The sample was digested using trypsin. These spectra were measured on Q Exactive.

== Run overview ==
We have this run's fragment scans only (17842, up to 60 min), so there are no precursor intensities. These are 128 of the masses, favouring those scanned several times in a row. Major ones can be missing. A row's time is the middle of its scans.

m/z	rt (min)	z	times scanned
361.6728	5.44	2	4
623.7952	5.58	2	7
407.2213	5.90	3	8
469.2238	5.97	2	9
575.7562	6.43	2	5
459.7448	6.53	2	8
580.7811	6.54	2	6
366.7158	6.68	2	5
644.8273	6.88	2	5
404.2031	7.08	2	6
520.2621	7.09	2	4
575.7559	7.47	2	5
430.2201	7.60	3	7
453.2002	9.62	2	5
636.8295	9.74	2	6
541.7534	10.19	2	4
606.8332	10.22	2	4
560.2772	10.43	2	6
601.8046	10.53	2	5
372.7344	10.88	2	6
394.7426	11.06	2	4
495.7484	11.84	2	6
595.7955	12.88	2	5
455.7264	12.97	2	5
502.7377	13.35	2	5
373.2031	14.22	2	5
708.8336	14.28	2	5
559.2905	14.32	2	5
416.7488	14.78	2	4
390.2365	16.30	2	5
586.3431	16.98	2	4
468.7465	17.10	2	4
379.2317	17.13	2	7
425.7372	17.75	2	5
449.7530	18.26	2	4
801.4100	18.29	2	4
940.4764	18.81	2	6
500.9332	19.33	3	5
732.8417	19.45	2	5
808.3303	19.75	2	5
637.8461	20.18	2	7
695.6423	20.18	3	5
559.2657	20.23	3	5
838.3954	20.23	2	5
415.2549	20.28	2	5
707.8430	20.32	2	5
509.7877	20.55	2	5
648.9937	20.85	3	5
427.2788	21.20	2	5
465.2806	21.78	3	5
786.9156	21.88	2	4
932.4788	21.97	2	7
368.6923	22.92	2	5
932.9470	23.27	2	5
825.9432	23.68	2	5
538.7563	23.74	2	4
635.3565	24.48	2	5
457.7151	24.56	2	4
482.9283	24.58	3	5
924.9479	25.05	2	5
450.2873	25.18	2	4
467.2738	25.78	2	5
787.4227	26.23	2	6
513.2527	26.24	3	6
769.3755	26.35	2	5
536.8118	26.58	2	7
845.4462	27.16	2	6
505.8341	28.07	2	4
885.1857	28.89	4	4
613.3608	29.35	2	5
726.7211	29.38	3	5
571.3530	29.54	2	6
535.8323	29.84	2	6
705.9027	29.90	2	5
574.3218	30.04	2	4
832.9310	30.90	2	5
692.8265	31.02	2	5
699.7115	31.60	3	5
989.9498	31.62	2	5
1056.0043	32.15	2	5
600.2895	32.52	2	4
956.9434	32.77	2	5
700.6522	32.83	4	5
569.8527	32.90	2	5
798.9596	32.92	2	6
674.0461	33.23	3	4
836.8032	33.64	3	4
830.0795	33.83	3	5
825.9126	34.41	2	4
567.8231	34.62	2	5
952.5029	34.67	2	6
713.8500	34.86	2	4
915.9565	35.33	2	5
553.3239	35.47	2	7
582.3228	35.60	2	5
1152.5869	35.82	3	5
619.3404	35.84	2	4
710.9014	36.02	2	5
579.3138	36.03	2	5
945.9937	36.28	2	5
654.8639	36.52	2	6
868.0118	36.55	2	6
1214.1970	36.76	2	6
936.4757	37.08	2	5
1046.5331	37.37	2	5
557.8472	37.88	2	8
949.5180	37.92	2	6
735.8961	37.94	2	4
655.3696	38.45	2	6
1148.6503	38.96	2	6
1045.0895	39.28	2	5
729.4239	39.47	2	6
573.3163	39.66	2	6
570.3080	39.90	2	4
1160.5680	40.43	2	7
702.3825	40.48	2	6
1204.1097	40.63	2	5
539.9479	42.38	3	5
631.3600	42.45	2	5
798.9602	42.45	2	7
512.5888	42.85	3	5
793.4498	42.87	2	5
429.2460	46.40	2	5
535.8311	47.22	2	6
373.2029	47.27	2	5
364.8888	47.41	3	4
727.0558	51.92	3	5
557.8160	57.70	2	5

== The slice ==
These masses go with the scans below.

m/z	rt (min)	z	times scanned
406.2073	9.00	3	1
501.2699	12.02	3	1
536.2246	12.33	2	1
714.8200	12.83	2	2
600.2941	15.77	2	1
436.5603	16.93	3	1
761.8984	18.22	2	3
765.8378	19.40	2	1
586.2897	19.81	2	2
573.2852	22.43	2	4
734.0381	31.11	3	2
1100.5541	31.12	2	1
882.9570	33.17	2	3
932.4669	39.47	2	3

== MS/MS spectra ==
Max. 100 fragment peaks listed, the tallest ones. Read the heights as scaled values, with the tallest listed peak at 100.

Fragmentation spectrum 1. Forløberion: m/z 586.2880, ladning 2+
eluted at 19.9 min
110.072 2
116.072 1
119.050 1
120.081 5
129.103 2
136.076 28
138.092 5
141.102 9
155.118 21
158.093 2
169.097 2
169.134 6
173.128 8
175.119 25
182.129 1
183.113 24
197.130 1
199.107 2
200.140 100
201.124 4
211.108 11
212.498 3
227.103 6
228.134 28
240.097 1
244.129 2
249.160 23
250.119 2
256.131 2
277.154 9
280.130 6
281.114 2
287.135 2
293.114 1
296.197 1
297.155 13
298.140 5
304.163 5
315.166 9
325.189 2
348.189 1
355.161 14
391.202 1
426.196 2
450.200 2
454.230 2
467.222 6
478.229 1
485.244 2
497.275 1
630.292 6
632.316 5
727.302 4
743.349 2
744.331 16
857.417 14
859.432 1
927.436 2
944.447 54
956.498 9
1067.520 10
Fragment assignments: -
Matches: no confident match

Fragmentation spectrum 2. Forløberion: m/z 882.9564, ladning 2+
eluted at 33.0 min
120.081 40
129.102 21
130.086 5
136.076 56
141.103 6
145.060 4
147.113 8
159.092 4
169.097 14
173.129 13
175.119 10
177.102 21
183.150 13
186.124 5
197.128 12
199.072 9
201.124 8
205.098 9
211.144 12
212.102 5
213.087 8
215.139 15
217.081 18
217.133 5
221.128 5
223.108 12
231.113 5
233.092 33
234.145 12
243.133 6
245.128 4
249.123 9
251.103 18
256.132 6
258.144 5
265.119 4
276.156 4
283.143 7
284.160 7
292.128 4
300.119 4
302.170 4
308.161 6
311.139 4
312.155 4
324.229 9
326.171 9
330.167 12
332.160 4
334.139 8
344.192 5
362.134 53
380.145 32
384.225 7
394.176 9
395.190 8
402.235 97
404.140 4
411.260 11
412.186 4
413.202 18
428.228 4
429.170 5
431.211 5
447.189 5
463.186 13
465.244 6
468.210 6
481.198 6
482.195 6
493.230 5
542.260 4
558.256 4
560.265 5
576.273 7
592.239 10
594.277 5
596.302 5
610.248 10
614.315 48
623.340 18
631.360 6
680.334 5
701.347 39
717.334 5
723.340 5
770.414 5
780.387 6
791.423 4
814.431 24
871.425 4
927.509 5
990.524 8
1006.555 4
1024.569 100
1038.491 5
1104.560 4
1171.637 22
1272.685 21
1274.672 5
Fragment assignments: imm F at 120.081 | y1-H2O at 129.102 | y1-NH3 at 130.086 | imm Y at 136.076 | PA-CO internal at 141.103 | y1 at 147.113 | PA internal at 169.097 | LS-CO internal at 173.129 | PI-CO internal at 183.150 | IT-H2O internal at 197.128 | SE-H2O internal at 199.072 | LS internal at 201.124 | PI internal at 211.144 | PD internal at 213.087 | IT internal at 215.139 | SE internal at 217.081 | FP-CO internal at 217.133 | TF-CO internal at 221.128 | a2 at 223.108 | TF-H2O internal at 231.113 | b2-H2O at 233.092 | y2 at 234.145 | EI internal at 243.133 | FP internal at 245.128 | TF internal at 249.123 | b2 at 251.103 | SPD internal at 300.119 | SEI-H2O internal at 312.155 | PIL internal at 324.229 | SEI internal at 330.167 | b3-H2O at 362.134 | b3 at 380.145 | y4-H2O at 384.225 | y4 at 402.235 | PILS internal at 411.260 | LSPD internal at 413.202 | SEIT internal at 431.211 | PDPAS internal at 468.210 | b4 at 493.230 | b5 at 594.277 | y6-H2O at 596.302 | y6 at 614.315 | PILSPD internal at 623.340 | y7 at 701.347 | b6-H2O at 723.340 | y8 at 814.431 | y9 at 927.509 | y10-H2O at 1006.555 | y10 at 1024.569 | y11 at 1171.637 | y12 at 1272.685
Matches:
1) YSEITFPILSPDPASK (prob. 0.99)

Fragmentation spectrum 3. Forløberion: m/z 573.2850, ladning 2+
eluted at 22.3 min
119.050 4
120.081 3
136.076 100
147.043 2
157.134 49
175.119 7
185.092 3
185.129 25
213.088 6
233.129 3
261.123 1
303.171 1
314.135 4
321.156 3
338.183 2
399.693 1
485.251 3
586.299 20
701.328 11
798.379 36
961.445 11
Fragment assignments: imm F at 120.081 | imm Y at 136.076 | a2 at 157.134 | y1 at 175.119 | PD-CO internal at 185.092 | b2 at 185.129 | PD internal at 213.088 | YP-CO internal at 233.129 | YP internal at 261.123 | PDT internal at 314.135 | y2-NH3 at 321.156 | y2 at 338.183 | y6²⁺ at 399.693 | y3 at 485.251 | y4 at 586.299 | y5 at 701.328 | y6 at 798.379 | y7 at 961.445
Matches:
1) AIYPDTFYR (prob. 0.99)

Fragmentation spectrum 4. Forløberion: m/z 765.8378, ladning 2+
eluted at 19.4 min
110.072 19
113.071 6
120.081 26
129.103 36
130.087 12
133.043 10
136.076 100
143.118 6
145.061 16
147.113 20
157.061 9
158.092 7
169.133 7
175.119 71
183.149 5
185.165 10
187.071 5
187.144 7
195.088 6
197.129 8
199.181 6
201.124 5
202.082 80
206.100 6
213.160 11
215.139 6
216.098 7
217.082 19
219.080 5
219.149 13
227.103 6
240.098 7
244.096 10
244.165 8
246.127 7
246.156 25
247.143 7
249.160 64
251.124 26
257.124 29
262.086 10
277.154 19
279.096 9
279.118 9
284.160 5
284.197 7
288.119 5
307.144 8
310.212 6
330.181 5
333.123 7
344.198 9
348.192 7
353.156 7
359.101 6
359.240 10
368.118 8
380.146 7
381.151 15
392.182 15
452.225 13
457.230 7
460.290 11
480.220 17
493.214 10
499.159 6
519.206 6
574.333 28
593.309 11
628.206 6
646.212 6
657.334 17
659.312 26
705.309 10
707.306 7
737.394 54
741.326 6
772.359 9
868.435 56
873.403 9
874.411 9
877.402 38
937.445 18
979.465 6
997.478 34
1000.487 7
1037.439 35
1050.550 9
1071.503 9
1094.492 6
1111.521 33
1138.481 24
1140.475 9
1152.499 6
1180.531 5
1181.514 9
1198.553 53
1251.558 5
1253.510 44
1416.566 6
Fragment assignments: imm Y at 136.076 | b2 at 145.061 | y1-NH3 at 158.092 | y1 at 175.119 | b3 at 202.082 | y2 at 246.156 | b4 at 333.123 | y3 at 359.240 | y4 at 460.290 | y5 at 574.333 | b7-NH3 at 646.212 | y6 at 737.394 | y7 at 868.435 | y8-H2O at 979.465 | y8 at 997.478 | y9-NH3 at 1094.492 | y9 at 1111.521 | y10-H2O at 1180.531 | y10 at 1198.553
Matches:
1) SGGMSNEMYNTIAR (prob. 0.99)

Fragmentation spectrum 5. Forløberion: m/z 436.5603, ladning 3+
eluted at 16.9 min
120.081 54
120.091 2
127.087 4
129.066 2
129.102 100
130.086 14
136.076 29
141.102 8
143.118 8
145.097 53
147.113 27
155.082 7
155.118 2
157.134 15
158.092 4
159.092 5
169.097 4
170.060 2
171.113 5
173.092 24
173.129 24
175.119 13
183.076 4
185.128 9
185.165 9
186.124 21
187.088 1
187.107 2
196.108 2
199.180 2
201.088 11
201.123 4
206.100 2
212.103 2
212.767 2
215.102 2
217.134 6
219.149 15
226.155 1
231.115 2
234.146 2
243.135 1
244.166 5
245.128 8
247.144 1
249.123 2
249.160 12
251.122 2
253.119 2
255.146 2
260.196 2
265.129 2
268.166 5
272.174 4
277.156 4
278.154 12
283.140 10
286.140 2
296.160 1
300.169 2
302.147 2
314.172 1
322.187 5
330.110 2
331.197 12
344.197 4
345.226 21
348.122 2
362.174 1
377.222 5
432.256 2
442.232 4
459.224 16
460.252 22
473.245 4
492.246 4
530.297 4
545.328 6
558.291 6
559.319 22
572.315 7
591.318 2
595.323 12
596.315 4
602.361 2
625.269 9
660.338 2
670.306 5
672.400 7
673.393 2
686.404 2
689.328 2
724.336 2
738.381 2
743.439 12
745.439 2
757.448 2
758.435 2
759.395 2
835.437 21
Fragment assignments: imm F at 120.081 | y1-H2O at 129.102 | y1-NH3 at 130.086 | a2 at 145.097 | y1 at 147.113 | b2-H2O at 155.082 | b2 at 173.092 | y2 at 278.154 | y5²⁺ at 296.160 | VDV internal at 314.172 | PFV internal at 344.197 | FVD internal at 362.174 | y3 at 377.222 | PFVD internal at 459.224 | y4 at 492.246 | PFVDV internal at 558.291 | y5 at 591.318 | PFVDVM internal at 689.328 | y6 at 738.381 | y7 at 835.437
Matches:
1) TADGKPFVDVMK (prob. 0.99)

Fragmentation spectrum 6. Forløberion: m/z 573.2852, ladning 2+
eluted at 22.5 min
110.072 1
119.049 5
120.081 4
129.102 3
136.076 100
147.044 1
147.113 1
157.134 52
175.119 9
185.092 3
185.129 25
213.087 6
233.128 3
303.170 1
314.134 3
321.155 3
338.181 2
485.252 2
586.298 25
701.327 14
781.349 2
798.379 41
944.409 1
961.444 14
The same precursor as scan 3 and at about the same time. Shared peaks include scan 3's b2, y1, y2, y3, y4, y5, y6 and y7.
Fragment assignments: imm F at 120.081 | imm Y at 136.076 | a2 at 157.134 | y1 at 175.119 | PD-CO internal at 185.092 | b2 at 185.129 | PD internal at 213.087 | PDT internal at 314.134 | y2-NH3 at 321.155 | y2 at 338.181 | y3 at 485.252 | y4 at 586.298 | y5 at 701.327 | y6-NH3 at 781.349 | y6 at 798.379 | y7-NH3 at 944.409 | y7 at 961.444
Matches:
1) AIYPDTFYR (prob. 0.99)

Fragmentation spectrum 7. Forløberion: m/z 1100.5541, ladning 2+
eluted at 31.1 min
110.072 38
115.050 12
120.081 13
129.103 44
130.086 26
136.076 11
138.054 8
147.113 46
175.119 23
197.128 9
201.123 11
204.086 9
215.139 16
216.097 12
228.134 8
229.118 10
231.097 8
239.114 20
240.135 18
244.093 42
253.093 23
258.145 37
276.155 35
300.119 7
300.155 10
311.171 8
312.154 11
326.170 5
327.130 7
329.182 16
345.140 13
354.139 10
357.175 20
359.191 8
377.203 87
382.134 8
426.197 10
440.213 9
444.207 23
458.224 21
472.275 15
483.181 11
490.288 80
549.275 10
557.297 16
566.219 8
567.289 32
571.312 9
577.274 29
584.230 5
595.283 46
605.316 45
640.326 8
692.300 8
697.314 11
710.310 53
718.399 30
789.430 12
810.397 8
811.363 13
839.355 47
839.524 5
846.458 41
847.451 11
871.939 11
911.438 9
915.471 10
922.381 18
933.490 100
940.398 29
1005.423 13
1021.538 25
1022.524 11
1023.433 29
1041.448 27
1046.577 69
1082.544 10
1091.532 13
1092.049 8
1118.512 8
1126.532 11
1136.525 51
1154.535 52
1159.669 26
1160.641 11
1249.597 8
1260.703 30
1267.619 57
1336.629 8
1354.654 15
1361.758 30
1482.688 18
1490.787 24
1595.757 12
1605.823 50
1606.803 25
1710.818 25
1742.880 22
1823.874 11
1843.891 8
Fragment assignments: imm H at 110.072 | b2 at 115.050 | y1-H2O at 129.103 | y1-NH3 at 130.086 | y1 at 147.113 | LT-H2O internal at 197.128 | IS internal at 201.123 | LT internal at 215.139 | a3 at 216.097 | LD internal at 229.118 | ET internal at 231.097 | TH internal at 239.114 | b3 at 244.093 | HD internal at 253.093 | y2-H2O at 258.145 | y2 at 276.155 | GEL internal at 300.155 | a4 at 329.182 | THD internal at 354.139 | b4 at 357.175 | y3-H2O at 359.191 | y3 at 377.203 | HDE internal at 382.134 | b5-H2O at 440.213 | b5 at 458.224 | y4-H2O at 472.275 | THDE internal at 483.181 | y4 at 490.288 | a6 at 567.289 | b6-H2O at 577.274 | b6 at 595.283 | y5 at 605.316 | b7-H2O at 692.300 | b7 at 710.310 | y6 at 718.399 | y7 at 789.430 | a8 at 811.363 | b8 at 839.355 | y8 at 846.458 | y16²⁺ at 871.939 | y9-H2O at 915.471 | b9-H2O at 922.381 | y9 at 933.490 | b9 at 940.398 | b10-H2O at 1023.433 | b10 at 1041.448 | y10 at 1046.577 | precursor-NH3²⁺ at 1092.049 | a11 at 1126.532 | b11-H2O at 1136.525 | b11 at 1154.535 | y11 at 1159.669 | b12-H2O at 1249.597 | y12 at 1260.703 | b12 at 1267.619 | b13-H2O at 1336.629 | b13 at 1354.654 | y13 at 1361.758 | y14 at 1490.787 | y15 at 1605.823 | b17 at 1710.818 | y16 at 1742.880
Matches:
1) GGELTHDETTIISGALDLTEK (prob. 0.99)

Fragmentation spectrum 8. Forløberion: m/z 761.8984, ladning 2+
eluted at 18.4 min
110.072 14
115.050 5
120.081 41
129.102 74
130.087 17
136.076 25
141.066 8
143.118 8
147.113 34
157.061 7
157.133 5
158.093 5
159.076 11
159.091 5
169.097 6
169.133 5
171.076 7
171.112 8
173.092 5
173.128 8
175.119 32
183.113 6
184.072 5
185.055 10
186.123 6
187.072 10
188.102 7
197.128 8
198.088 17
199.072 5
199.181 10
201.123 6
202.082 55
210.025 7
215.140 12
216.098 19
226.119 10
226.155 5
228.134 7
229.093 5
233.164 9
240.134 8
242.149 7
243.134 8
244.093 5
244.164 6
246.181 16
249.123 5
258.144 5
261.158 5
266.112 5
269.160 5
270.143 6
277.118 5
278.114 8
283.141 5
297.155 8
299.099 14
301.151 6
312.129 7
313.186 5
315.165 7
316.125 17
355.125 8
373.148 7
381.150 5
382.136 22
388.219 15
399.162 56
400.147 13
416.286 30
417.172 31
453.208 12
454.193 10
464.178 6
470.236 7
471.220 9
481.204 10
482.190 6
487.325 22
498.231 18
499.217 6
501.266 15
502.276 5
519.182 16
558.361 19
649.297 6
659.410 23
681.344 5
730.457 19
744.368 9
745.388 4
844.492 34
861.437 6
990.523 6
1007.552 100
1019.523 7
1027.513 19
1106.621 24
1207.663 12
Fragment assignments: y1-H2O at 129.102 | y1-NH3 at 130.087 | imm Y at 136.076 | GI-CO internal at 143.118 | y1 at 147.113 | GI internal at 171.112 | AT internal at 173.092 | TV-CO internal at 173.128 | TV-H2O internal at 183.113 | b2-H2O at 184.072 | b2-NH3 at 185.055 | NT-CO internal at 188.102 | NT-H2O internal at 198.088 | TV internal at 201.123 | b2 at 202.082 | NT internal at 216.098 | NN internal at 229.093 | AGI internal at 242.149 | y2 at 246.181 | YN internal at 278.114 | NTV-H2O internal at 297.155 | b3-NH3 at 299.099 | TAAG internal at 301.151 | AAGI internal at 313.186 | NTV internal at 315.165 | b3 at 316.125 | b4-H2O at 399.162 | b4-NH3 at 400.147 | y4 at 416.286 | b4 at 417.172 | y5 at 487.325 | b5-H2O at 498.231 | b5-NH3 at 499.217 | y6 at 558.361 | y7 at 659.410 | y9 at 844.492 | y10-NH3 at 990.523 | y10 at 1007.552 | y11 at 1106.621 | y12 at 1207.663
Matches:
1) SNNTVYNATAAGIVK (prob. 0.99)

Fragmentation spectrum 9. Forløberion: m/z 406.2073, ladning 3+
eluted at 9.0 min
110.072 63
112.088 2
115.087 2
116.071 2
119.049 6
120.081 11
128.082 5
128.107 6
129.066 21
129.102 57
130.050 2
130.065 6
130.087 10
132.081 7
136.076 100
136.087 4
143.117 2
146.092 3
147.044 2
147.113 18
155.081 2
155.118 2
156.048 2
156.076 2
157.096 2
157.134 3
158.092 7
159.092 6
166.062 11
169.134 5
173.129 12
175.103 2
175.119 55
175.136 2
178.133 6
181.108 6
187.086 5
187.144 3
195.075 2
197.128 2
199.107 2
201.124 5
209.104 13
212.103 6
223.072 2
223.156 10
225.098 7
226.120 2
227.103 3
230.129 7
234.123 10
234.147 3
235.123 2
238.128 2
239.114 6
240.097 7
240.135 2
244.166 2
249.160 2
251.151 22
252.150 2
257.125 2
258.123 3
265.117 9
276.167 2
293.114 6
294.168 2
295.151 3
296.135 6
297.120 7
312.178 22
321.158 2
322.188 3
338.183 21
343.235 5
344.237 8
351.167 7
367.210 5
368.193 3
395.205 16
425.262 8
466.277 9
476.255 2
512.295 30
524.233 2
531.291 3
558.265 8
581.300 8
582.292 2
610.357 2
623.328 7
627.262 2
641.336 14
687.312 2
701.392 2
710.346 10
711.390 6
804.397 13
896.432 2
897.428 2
Fragment assignments: imm H at 110.072 | imm R-NH3 at 112.088 | GV-CO internal at 129.102 | imm Y at 136.076 | GV internal at 157.096 | y1-NH3 at 158.092 | SI-CO internal at 173.129 | y1 at 175.119 | SI internal at 201.124 | IH-CO internal at 223.156 | b2-H2O at 239.114 | b2-NH3 at 240.097 | IH internal at 251.151 | b2 at 257.125 | YE-CO internal at 265.117 | YE internal at 293.114 | y2-H2O at 294.168 | y2-NH3 at 295.151 | b3-H2O at 296.135 | b3-NH3 at 297.120 | y2 at 312.178 | SIH internal at 338.183 | b4-H2O at 395.205 | y3 at 425.262 | y4 at 512.295 | b5-H2O at 558.265 | y5-H2O at 623.328 | y5 at 641.336 | b6-H2O at 687.312 | y6 at 804.397
Matches:
1) QQGVYESIHR (prob. 0.99)

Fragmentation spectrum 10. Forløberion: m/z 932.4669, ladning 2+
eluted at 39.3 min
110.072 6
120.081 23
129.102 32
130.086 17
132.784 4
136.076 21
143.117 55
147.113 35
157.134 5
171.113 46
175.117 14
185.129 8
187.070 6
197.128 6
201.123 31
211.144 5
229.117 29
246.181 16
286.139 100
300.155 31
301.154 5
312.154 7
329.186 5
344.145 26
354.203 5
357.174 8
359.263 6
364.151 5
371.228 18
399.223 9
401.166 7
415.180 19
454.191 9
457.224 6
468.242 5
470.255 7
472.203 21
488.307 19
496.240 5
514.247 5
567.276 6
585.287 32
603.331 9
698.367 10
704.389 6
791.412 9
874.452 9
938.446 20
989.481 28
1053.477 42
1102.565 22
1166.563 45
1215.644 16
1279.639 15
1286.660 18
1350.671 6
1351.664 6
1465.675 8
Fragment assignments: -
Matches: unassigned

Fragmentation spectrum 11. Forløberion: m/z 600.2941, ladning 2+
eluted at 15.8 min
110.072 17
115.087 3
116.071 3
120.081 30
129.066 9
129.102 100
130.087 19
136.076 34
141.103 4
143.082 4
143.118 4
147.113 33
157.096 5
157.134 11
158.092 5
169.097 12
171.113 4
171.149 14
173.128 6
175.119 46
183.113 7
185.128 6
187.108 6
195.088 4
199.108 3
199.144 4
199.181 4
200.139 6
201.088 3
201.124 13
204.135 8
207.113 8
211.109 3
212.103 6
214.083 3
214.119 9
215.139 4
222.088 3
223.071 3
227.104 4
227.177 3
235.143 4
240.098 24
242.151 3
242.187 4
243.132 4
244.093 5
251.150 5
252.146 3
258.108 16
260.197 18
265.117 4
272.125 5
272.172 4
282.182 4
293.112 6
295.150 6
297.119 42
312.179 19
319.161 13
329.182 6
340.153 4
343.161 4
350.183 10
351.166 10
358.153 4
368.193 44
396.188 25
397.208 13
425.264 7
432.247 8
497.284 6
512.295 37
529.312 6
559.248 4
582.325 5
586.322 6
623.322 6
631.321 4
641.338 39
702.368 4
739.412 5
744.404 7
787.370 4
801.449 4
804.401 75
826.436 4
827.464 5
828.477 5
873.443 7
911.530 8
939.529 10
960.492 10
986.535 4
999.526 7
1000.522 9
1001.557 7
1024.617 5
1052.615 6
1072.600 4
Against scan 9, this peptide measures about 17.03 Da lighter. The peaks in common include scan 9's y1, y2, y3, y4, y5 and y6. Moved by the same mass: scan 9's b2 to 240.098.
Fragment assignments: imm H at 110.072 | imm Y at 136.076 | y1-NH3 at 158.092 | y1 at 175.119 | a2 at 212.103 | b2-H2O at 222.088 | b2-NH3 at 223.071 | b2 at 240.098 | y2-NH3 at 295.150 | b3 at 297.119 | y2 at 312.179 | a4 at 368.193 | b4 at 396.188 | y3 at 425.264 | y4 at 512.295 | b5 at 559.248 | y5-H2O at 623.322 | y5 at 641.338 | y6-NH3 at 787.370 | y6 at 804.401 | y8 at 960.492
Matches:
1) [Gln->pyro-Glu]-QQGVYESIHR (prob. 0.99)

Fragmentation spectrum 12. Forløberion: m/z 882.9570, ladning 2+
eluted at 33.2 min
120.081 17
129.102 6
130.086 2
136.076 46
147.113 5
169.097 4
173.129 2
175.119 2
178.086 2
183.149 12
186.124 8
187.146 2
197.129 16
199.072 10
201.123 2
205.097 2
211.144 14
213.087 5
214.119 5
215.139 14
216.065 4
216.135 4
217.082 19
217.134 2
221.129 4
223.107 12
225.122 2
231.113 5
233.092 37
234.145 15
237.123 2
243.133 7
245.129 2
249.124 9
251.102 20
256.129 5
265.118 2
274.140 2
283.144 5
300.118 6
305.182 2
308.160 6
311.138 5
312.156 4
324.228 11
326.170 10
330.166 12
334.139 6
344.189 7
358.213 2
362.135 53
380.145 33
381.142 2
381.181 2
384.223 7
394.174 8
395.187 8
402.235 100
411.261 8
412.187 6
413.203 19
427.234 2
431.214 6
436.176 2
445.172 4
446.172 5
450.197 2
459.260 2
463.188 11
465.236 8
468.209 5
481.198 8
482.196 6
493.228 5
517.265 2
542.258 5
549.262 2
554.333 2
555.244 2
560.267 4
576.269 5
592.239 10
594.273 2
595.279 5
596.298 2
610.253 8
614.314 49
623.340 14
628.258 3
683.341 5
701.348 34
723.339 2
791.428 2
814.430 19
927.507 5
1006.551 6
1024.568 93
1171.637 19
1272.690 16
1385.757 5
Same precursor as scan 2 and at about the same time. The peaks in common include that scan's y4, y6, y7, y8, y9, y10, y11 and y12.
Fragment assignments: imm F at 120.081 | y1-H2O at 129.102 | y1-NH3 at 130.086 | imm Y at 136.076 | y1 at 147.113 | PA internal at 169.097 | LS-CO internal at 173.129 | PI-CO internal at 183.149 | IT-CO internal at 187.146 | IT-H2O internal at 197.129 | SE-H2O internal at 199.072 | LS internal at 201.123 | PI internal at 211.144 | PD internal at 213.087 | IT internal at 215.139 | y2-H2O at 216.135 | SE internal at 217.082 | FP-CO internal at 217.134 | TF-CO internal at 221.129 | a2 at 223.107 | EI-H2O internal at 225.122 | TF-H2O internal at 231.113 | b2-H2O at 233.092 | y2 at 234.145 | EI internal at 243.133 | FP internal at 245.129 | TF internal at 249.124 | b2 at 251.102 | PAS internal at 256.129 | SPD internal at 300.118 | y3 at 305.182 | SEI-H2O internal at 312.156 | PIL internal at 324.228 | SEI internal at 330.166 | FPI internal at 358.213 | b3-H2O at 362.135 | b3 at 380.145 | y4-H2O at 384.223 | y4 at 402.235 | PILS internal at 411.261 | LSPD internal at 413.203 | SEIT internal at 431.214 | ITFP internal at 459.260 | a4 at 465.236 | PDPAS internal at 468.209 | b4 at 493.228 | y5 at 517.265 | b5-H2O at 576.269 | b5 at 594.273 | y6-H2O at 596.298 | y6 at 614.314 | PILSPD internal at 623.340 | y7-H2O at 683.341 | y7 at 701.348 | b6-H2O at 723.339 | y8 at 814.430 | y9 at 927.507 | y10-H2O at 1006.551 | y10 at 1024.568 | y11 at 1171.637 | y12 at 1272.690 | y13 at 1385.757
Matches:
1) YSEITFPILSPDPASK (prob. 0.99)

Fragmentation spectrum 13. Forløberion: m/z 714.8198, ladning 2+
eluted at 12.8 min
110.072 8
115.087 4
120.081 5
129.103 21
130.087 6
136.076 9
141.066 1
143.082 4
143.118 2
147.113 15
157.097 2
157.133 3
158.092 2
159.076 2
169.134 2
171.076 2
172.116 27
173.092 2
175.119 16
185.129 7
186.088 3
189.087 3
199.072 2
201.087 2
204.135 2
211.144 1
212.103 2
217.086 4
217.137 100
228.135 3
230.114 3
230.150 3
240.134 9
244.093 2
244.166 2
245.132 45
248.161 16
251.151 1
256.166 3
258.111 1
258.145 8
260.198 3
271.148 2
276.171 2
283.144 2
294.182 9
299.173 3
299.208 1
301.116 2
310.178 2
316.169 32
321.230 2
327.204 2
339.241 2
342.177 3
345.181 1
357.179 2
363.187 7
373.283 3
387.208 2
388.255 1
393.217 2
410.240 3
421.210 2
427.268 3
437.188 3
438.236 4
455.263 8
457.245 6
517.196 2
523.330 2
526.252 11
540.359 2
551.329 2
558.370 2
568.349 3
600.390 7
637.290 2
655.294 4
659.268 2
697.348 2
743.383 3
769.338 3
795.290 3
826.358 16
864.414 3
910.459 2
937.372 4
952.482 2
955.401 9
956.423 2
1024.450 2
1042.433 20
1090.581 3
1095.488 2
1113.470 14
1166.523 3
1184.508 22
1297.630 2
Fragment assignments: -
Matches: not identified

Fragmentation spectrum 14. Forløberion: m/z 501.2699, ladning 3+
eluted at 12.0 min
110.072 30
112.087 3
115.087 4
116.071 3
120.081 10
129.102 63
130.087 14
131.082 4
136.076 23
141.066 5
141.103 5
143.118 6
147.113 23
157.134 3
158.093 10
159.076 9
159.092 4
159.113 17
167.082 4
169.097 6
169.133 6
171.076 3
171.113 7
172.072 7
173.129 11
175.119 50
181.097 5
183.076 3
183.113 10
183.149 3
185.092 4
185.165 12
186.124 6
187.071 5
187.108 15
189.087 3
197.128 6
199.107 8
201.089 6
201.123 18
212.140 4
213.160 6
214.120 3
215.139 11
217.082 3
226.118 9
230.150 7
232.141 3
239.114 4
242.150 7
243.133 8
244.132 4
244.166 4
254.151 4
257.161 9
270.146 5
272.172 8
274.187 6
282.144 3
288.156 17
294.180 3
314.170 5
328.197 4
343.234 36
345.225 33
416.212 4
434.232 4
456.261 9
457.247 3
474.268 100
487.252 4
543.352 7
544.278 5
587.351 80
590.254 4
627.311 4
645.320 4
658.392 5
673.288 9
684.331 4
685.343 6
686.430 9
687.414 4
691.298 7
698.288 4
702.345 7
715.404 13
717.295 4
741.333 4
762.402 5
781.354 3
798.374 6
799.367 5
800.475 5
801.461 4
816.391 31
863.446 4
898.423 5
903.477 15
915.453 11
Fragment assignments: -
Matches: no reliable match

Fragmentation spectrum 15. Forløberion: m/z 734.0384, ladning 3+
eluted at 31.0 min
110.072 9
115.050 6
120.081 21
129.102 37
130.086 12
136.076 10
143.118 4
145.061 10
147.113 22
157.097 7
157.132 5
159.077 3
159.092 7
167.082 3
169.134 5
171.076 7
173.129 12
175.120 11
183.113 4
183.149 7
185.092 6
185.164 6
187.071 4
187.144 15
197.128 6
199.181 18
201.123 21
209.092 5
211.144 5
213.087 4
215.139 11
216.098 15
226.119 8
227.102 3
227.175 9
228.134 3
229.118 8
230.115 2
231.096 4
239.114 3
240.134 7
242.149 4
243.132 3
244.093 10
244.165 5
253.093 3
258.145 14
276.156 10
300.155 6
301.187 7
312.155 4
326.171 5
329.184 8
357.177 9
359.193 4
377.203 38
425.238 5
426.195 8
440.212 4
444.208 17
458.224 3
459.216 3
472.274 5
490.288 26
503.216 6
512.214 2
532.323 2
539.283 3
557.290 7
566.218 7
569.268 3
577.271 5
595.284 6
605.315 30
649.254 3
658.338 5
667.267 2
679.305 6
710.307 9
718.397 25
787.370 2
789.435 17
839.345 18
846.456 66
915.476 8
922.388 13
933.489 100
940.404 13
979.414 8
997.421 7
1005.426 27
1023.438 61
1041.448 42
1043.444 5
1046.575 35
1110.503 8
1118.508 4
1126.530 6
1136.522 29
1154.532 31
Same neutral mass as scan 7, at another charge and at about the same time. The peaks in common include scan 7's y3, y4, y5, y6, y7, y8, y9 and y10.
Fragment assignments: imm H at 110.072 | b2 at 115.050 | y1-H2O at 129.102 | y1-NH3 at 130.086 | SG internal at 145.061 | y1 at 147.113 | GE-CO internal at 159.077 | IS-CO internal at 173.129 | IS-H2O internal at 183.113 | GE internal at 187.071 | LT-CO internal at 187.144 | LT-H2O internal at 197.128 | II-CO internal at 199.181 | IS internal at 201.123 | ET-H2O internal at 213.087 | LT internal at 215.139 | a3 at 216.098 | II internal at 227.175 | LD internal at 229.118 | ET internal at 231.096 | TH internal at 239.114 | GAL internal at 242.149 | EL internal at 243.132 | b3 at 244.093 | HD internal at 253.093 | y2-H2O at 258.145 | y2 at 276.156 | GEL internal at 300.155 | a4 at 329.184 | b4 at 357.177 | y3-H2O at 359.193 | y3 at 377.203 | b5-H2O at 440.212 | b5 at 458.224 | y4-H2O at 472.274 | y4 at 490.288 | b6-H2O at 577.271 | b6 at 595.284 | y5 at 605.315 | b7 at 710.307 | y6 at 718.397 | y7 at 789.435 | b8 at 839.345 | y8 at 846.456 | y9-H2O at 915.476 | b9-H2O at 922.388 | y9 at 933.489 | b9 at 940.404 | b10-H2O at 1023.438 | b10 at 1041.448 | y10 at 1046.575 | a11 at 1126.530 | b11-H2O at 1136.522 | b11 at 1154.532
Matches:
1) GGELTHDETTIISGALDLTEK (prob. 0.99)

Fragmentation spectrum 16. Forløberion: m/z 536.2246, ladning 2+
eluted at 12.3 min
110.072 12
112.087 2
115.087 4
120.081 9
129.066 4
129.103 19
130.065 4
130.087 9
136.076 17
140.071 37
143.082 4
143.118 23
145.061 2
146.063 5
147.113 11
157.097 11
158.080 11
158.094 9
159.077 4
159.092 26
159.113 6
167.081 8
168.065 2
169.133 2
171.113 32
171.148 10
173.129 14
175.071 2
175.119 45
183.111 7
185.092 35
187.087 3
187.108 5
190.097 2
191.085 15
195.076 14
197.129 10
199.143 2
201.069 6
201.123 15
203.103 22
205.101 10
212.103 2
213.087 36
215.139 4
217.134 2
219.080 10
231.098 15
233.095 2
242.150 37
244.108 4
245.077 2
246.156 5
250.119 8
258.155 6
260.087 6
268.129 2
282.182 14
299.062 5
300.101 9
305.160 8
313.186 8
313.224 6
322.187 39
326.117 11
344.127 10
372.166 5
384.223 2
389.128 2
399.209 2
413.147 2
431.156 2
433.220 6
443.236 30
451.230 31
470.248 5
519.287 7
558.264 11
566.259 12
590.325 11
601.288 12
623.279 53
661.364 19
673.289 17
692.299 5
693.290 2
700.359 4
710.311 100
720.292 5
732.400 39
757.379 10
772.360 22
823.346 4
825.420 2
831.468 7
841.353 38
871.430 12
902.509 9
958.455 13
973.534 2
Fragment assignments: imm R-NH3 at 112.087 | imm F at 120.081 | y1-NH3 at 158.094 | y1 at 175.119 | a2 at 203.103 | b2-H2O at 213.087 | b2 at 231.098 | SGD internal at 260.087 | y2-NH3 at 305.160 | y2 at 322.187 | b3-H2O at 344.127 | SGDE internal at 389.128 | b4-H2O at 431.156 | y3-H2O at 433.220 | y3 at 451.230 | y4 at 566.259 | y5 at 623.279 | y6-H2O at 692.299 | y6-NH3 at 693.290 | y6 at 710.311 | y7-H2O at 823.346 | y7 at 841.353
Matches:
1) ETMSGDEFR (prob. 0.99)
Likely also present: VAAVAAASSVAR/2 at m/z 536.81, with b2 at 171.113 | b3 at 242.150 | y2 at 246.156 | y5 at 519.287 | y6 at 590.325 | y7 at 661.364 | y8 at 732.400 | y9 at 831.468 | y10 at 902.509

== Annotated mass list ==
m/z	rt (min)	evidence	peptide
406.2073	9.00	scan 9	QQGVYESIHR
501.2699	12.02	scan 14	not assigned
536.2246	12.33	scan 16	ETMSGDEFR
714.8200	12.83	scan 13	not assigned
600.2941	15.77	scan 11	[Gln->pyro-Glu]-QQGVYESIHR
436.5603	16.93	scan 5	TADGKPFVDVMK
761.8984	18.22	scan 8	SNNTVYNATAAGIVK
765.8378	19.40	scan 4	SGGMSNEMYNTIAR
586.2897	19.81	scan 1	not assigned
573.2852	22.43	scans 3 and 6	AIYPDTFYR
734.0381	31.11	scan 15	GGELTHDETTIISGALDLTEK
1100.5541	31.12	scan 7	GGELTHDETTIISGALDLTEK
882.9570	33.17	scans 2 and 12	YSEITFPILSPDPASK
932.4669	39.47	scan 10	not assigned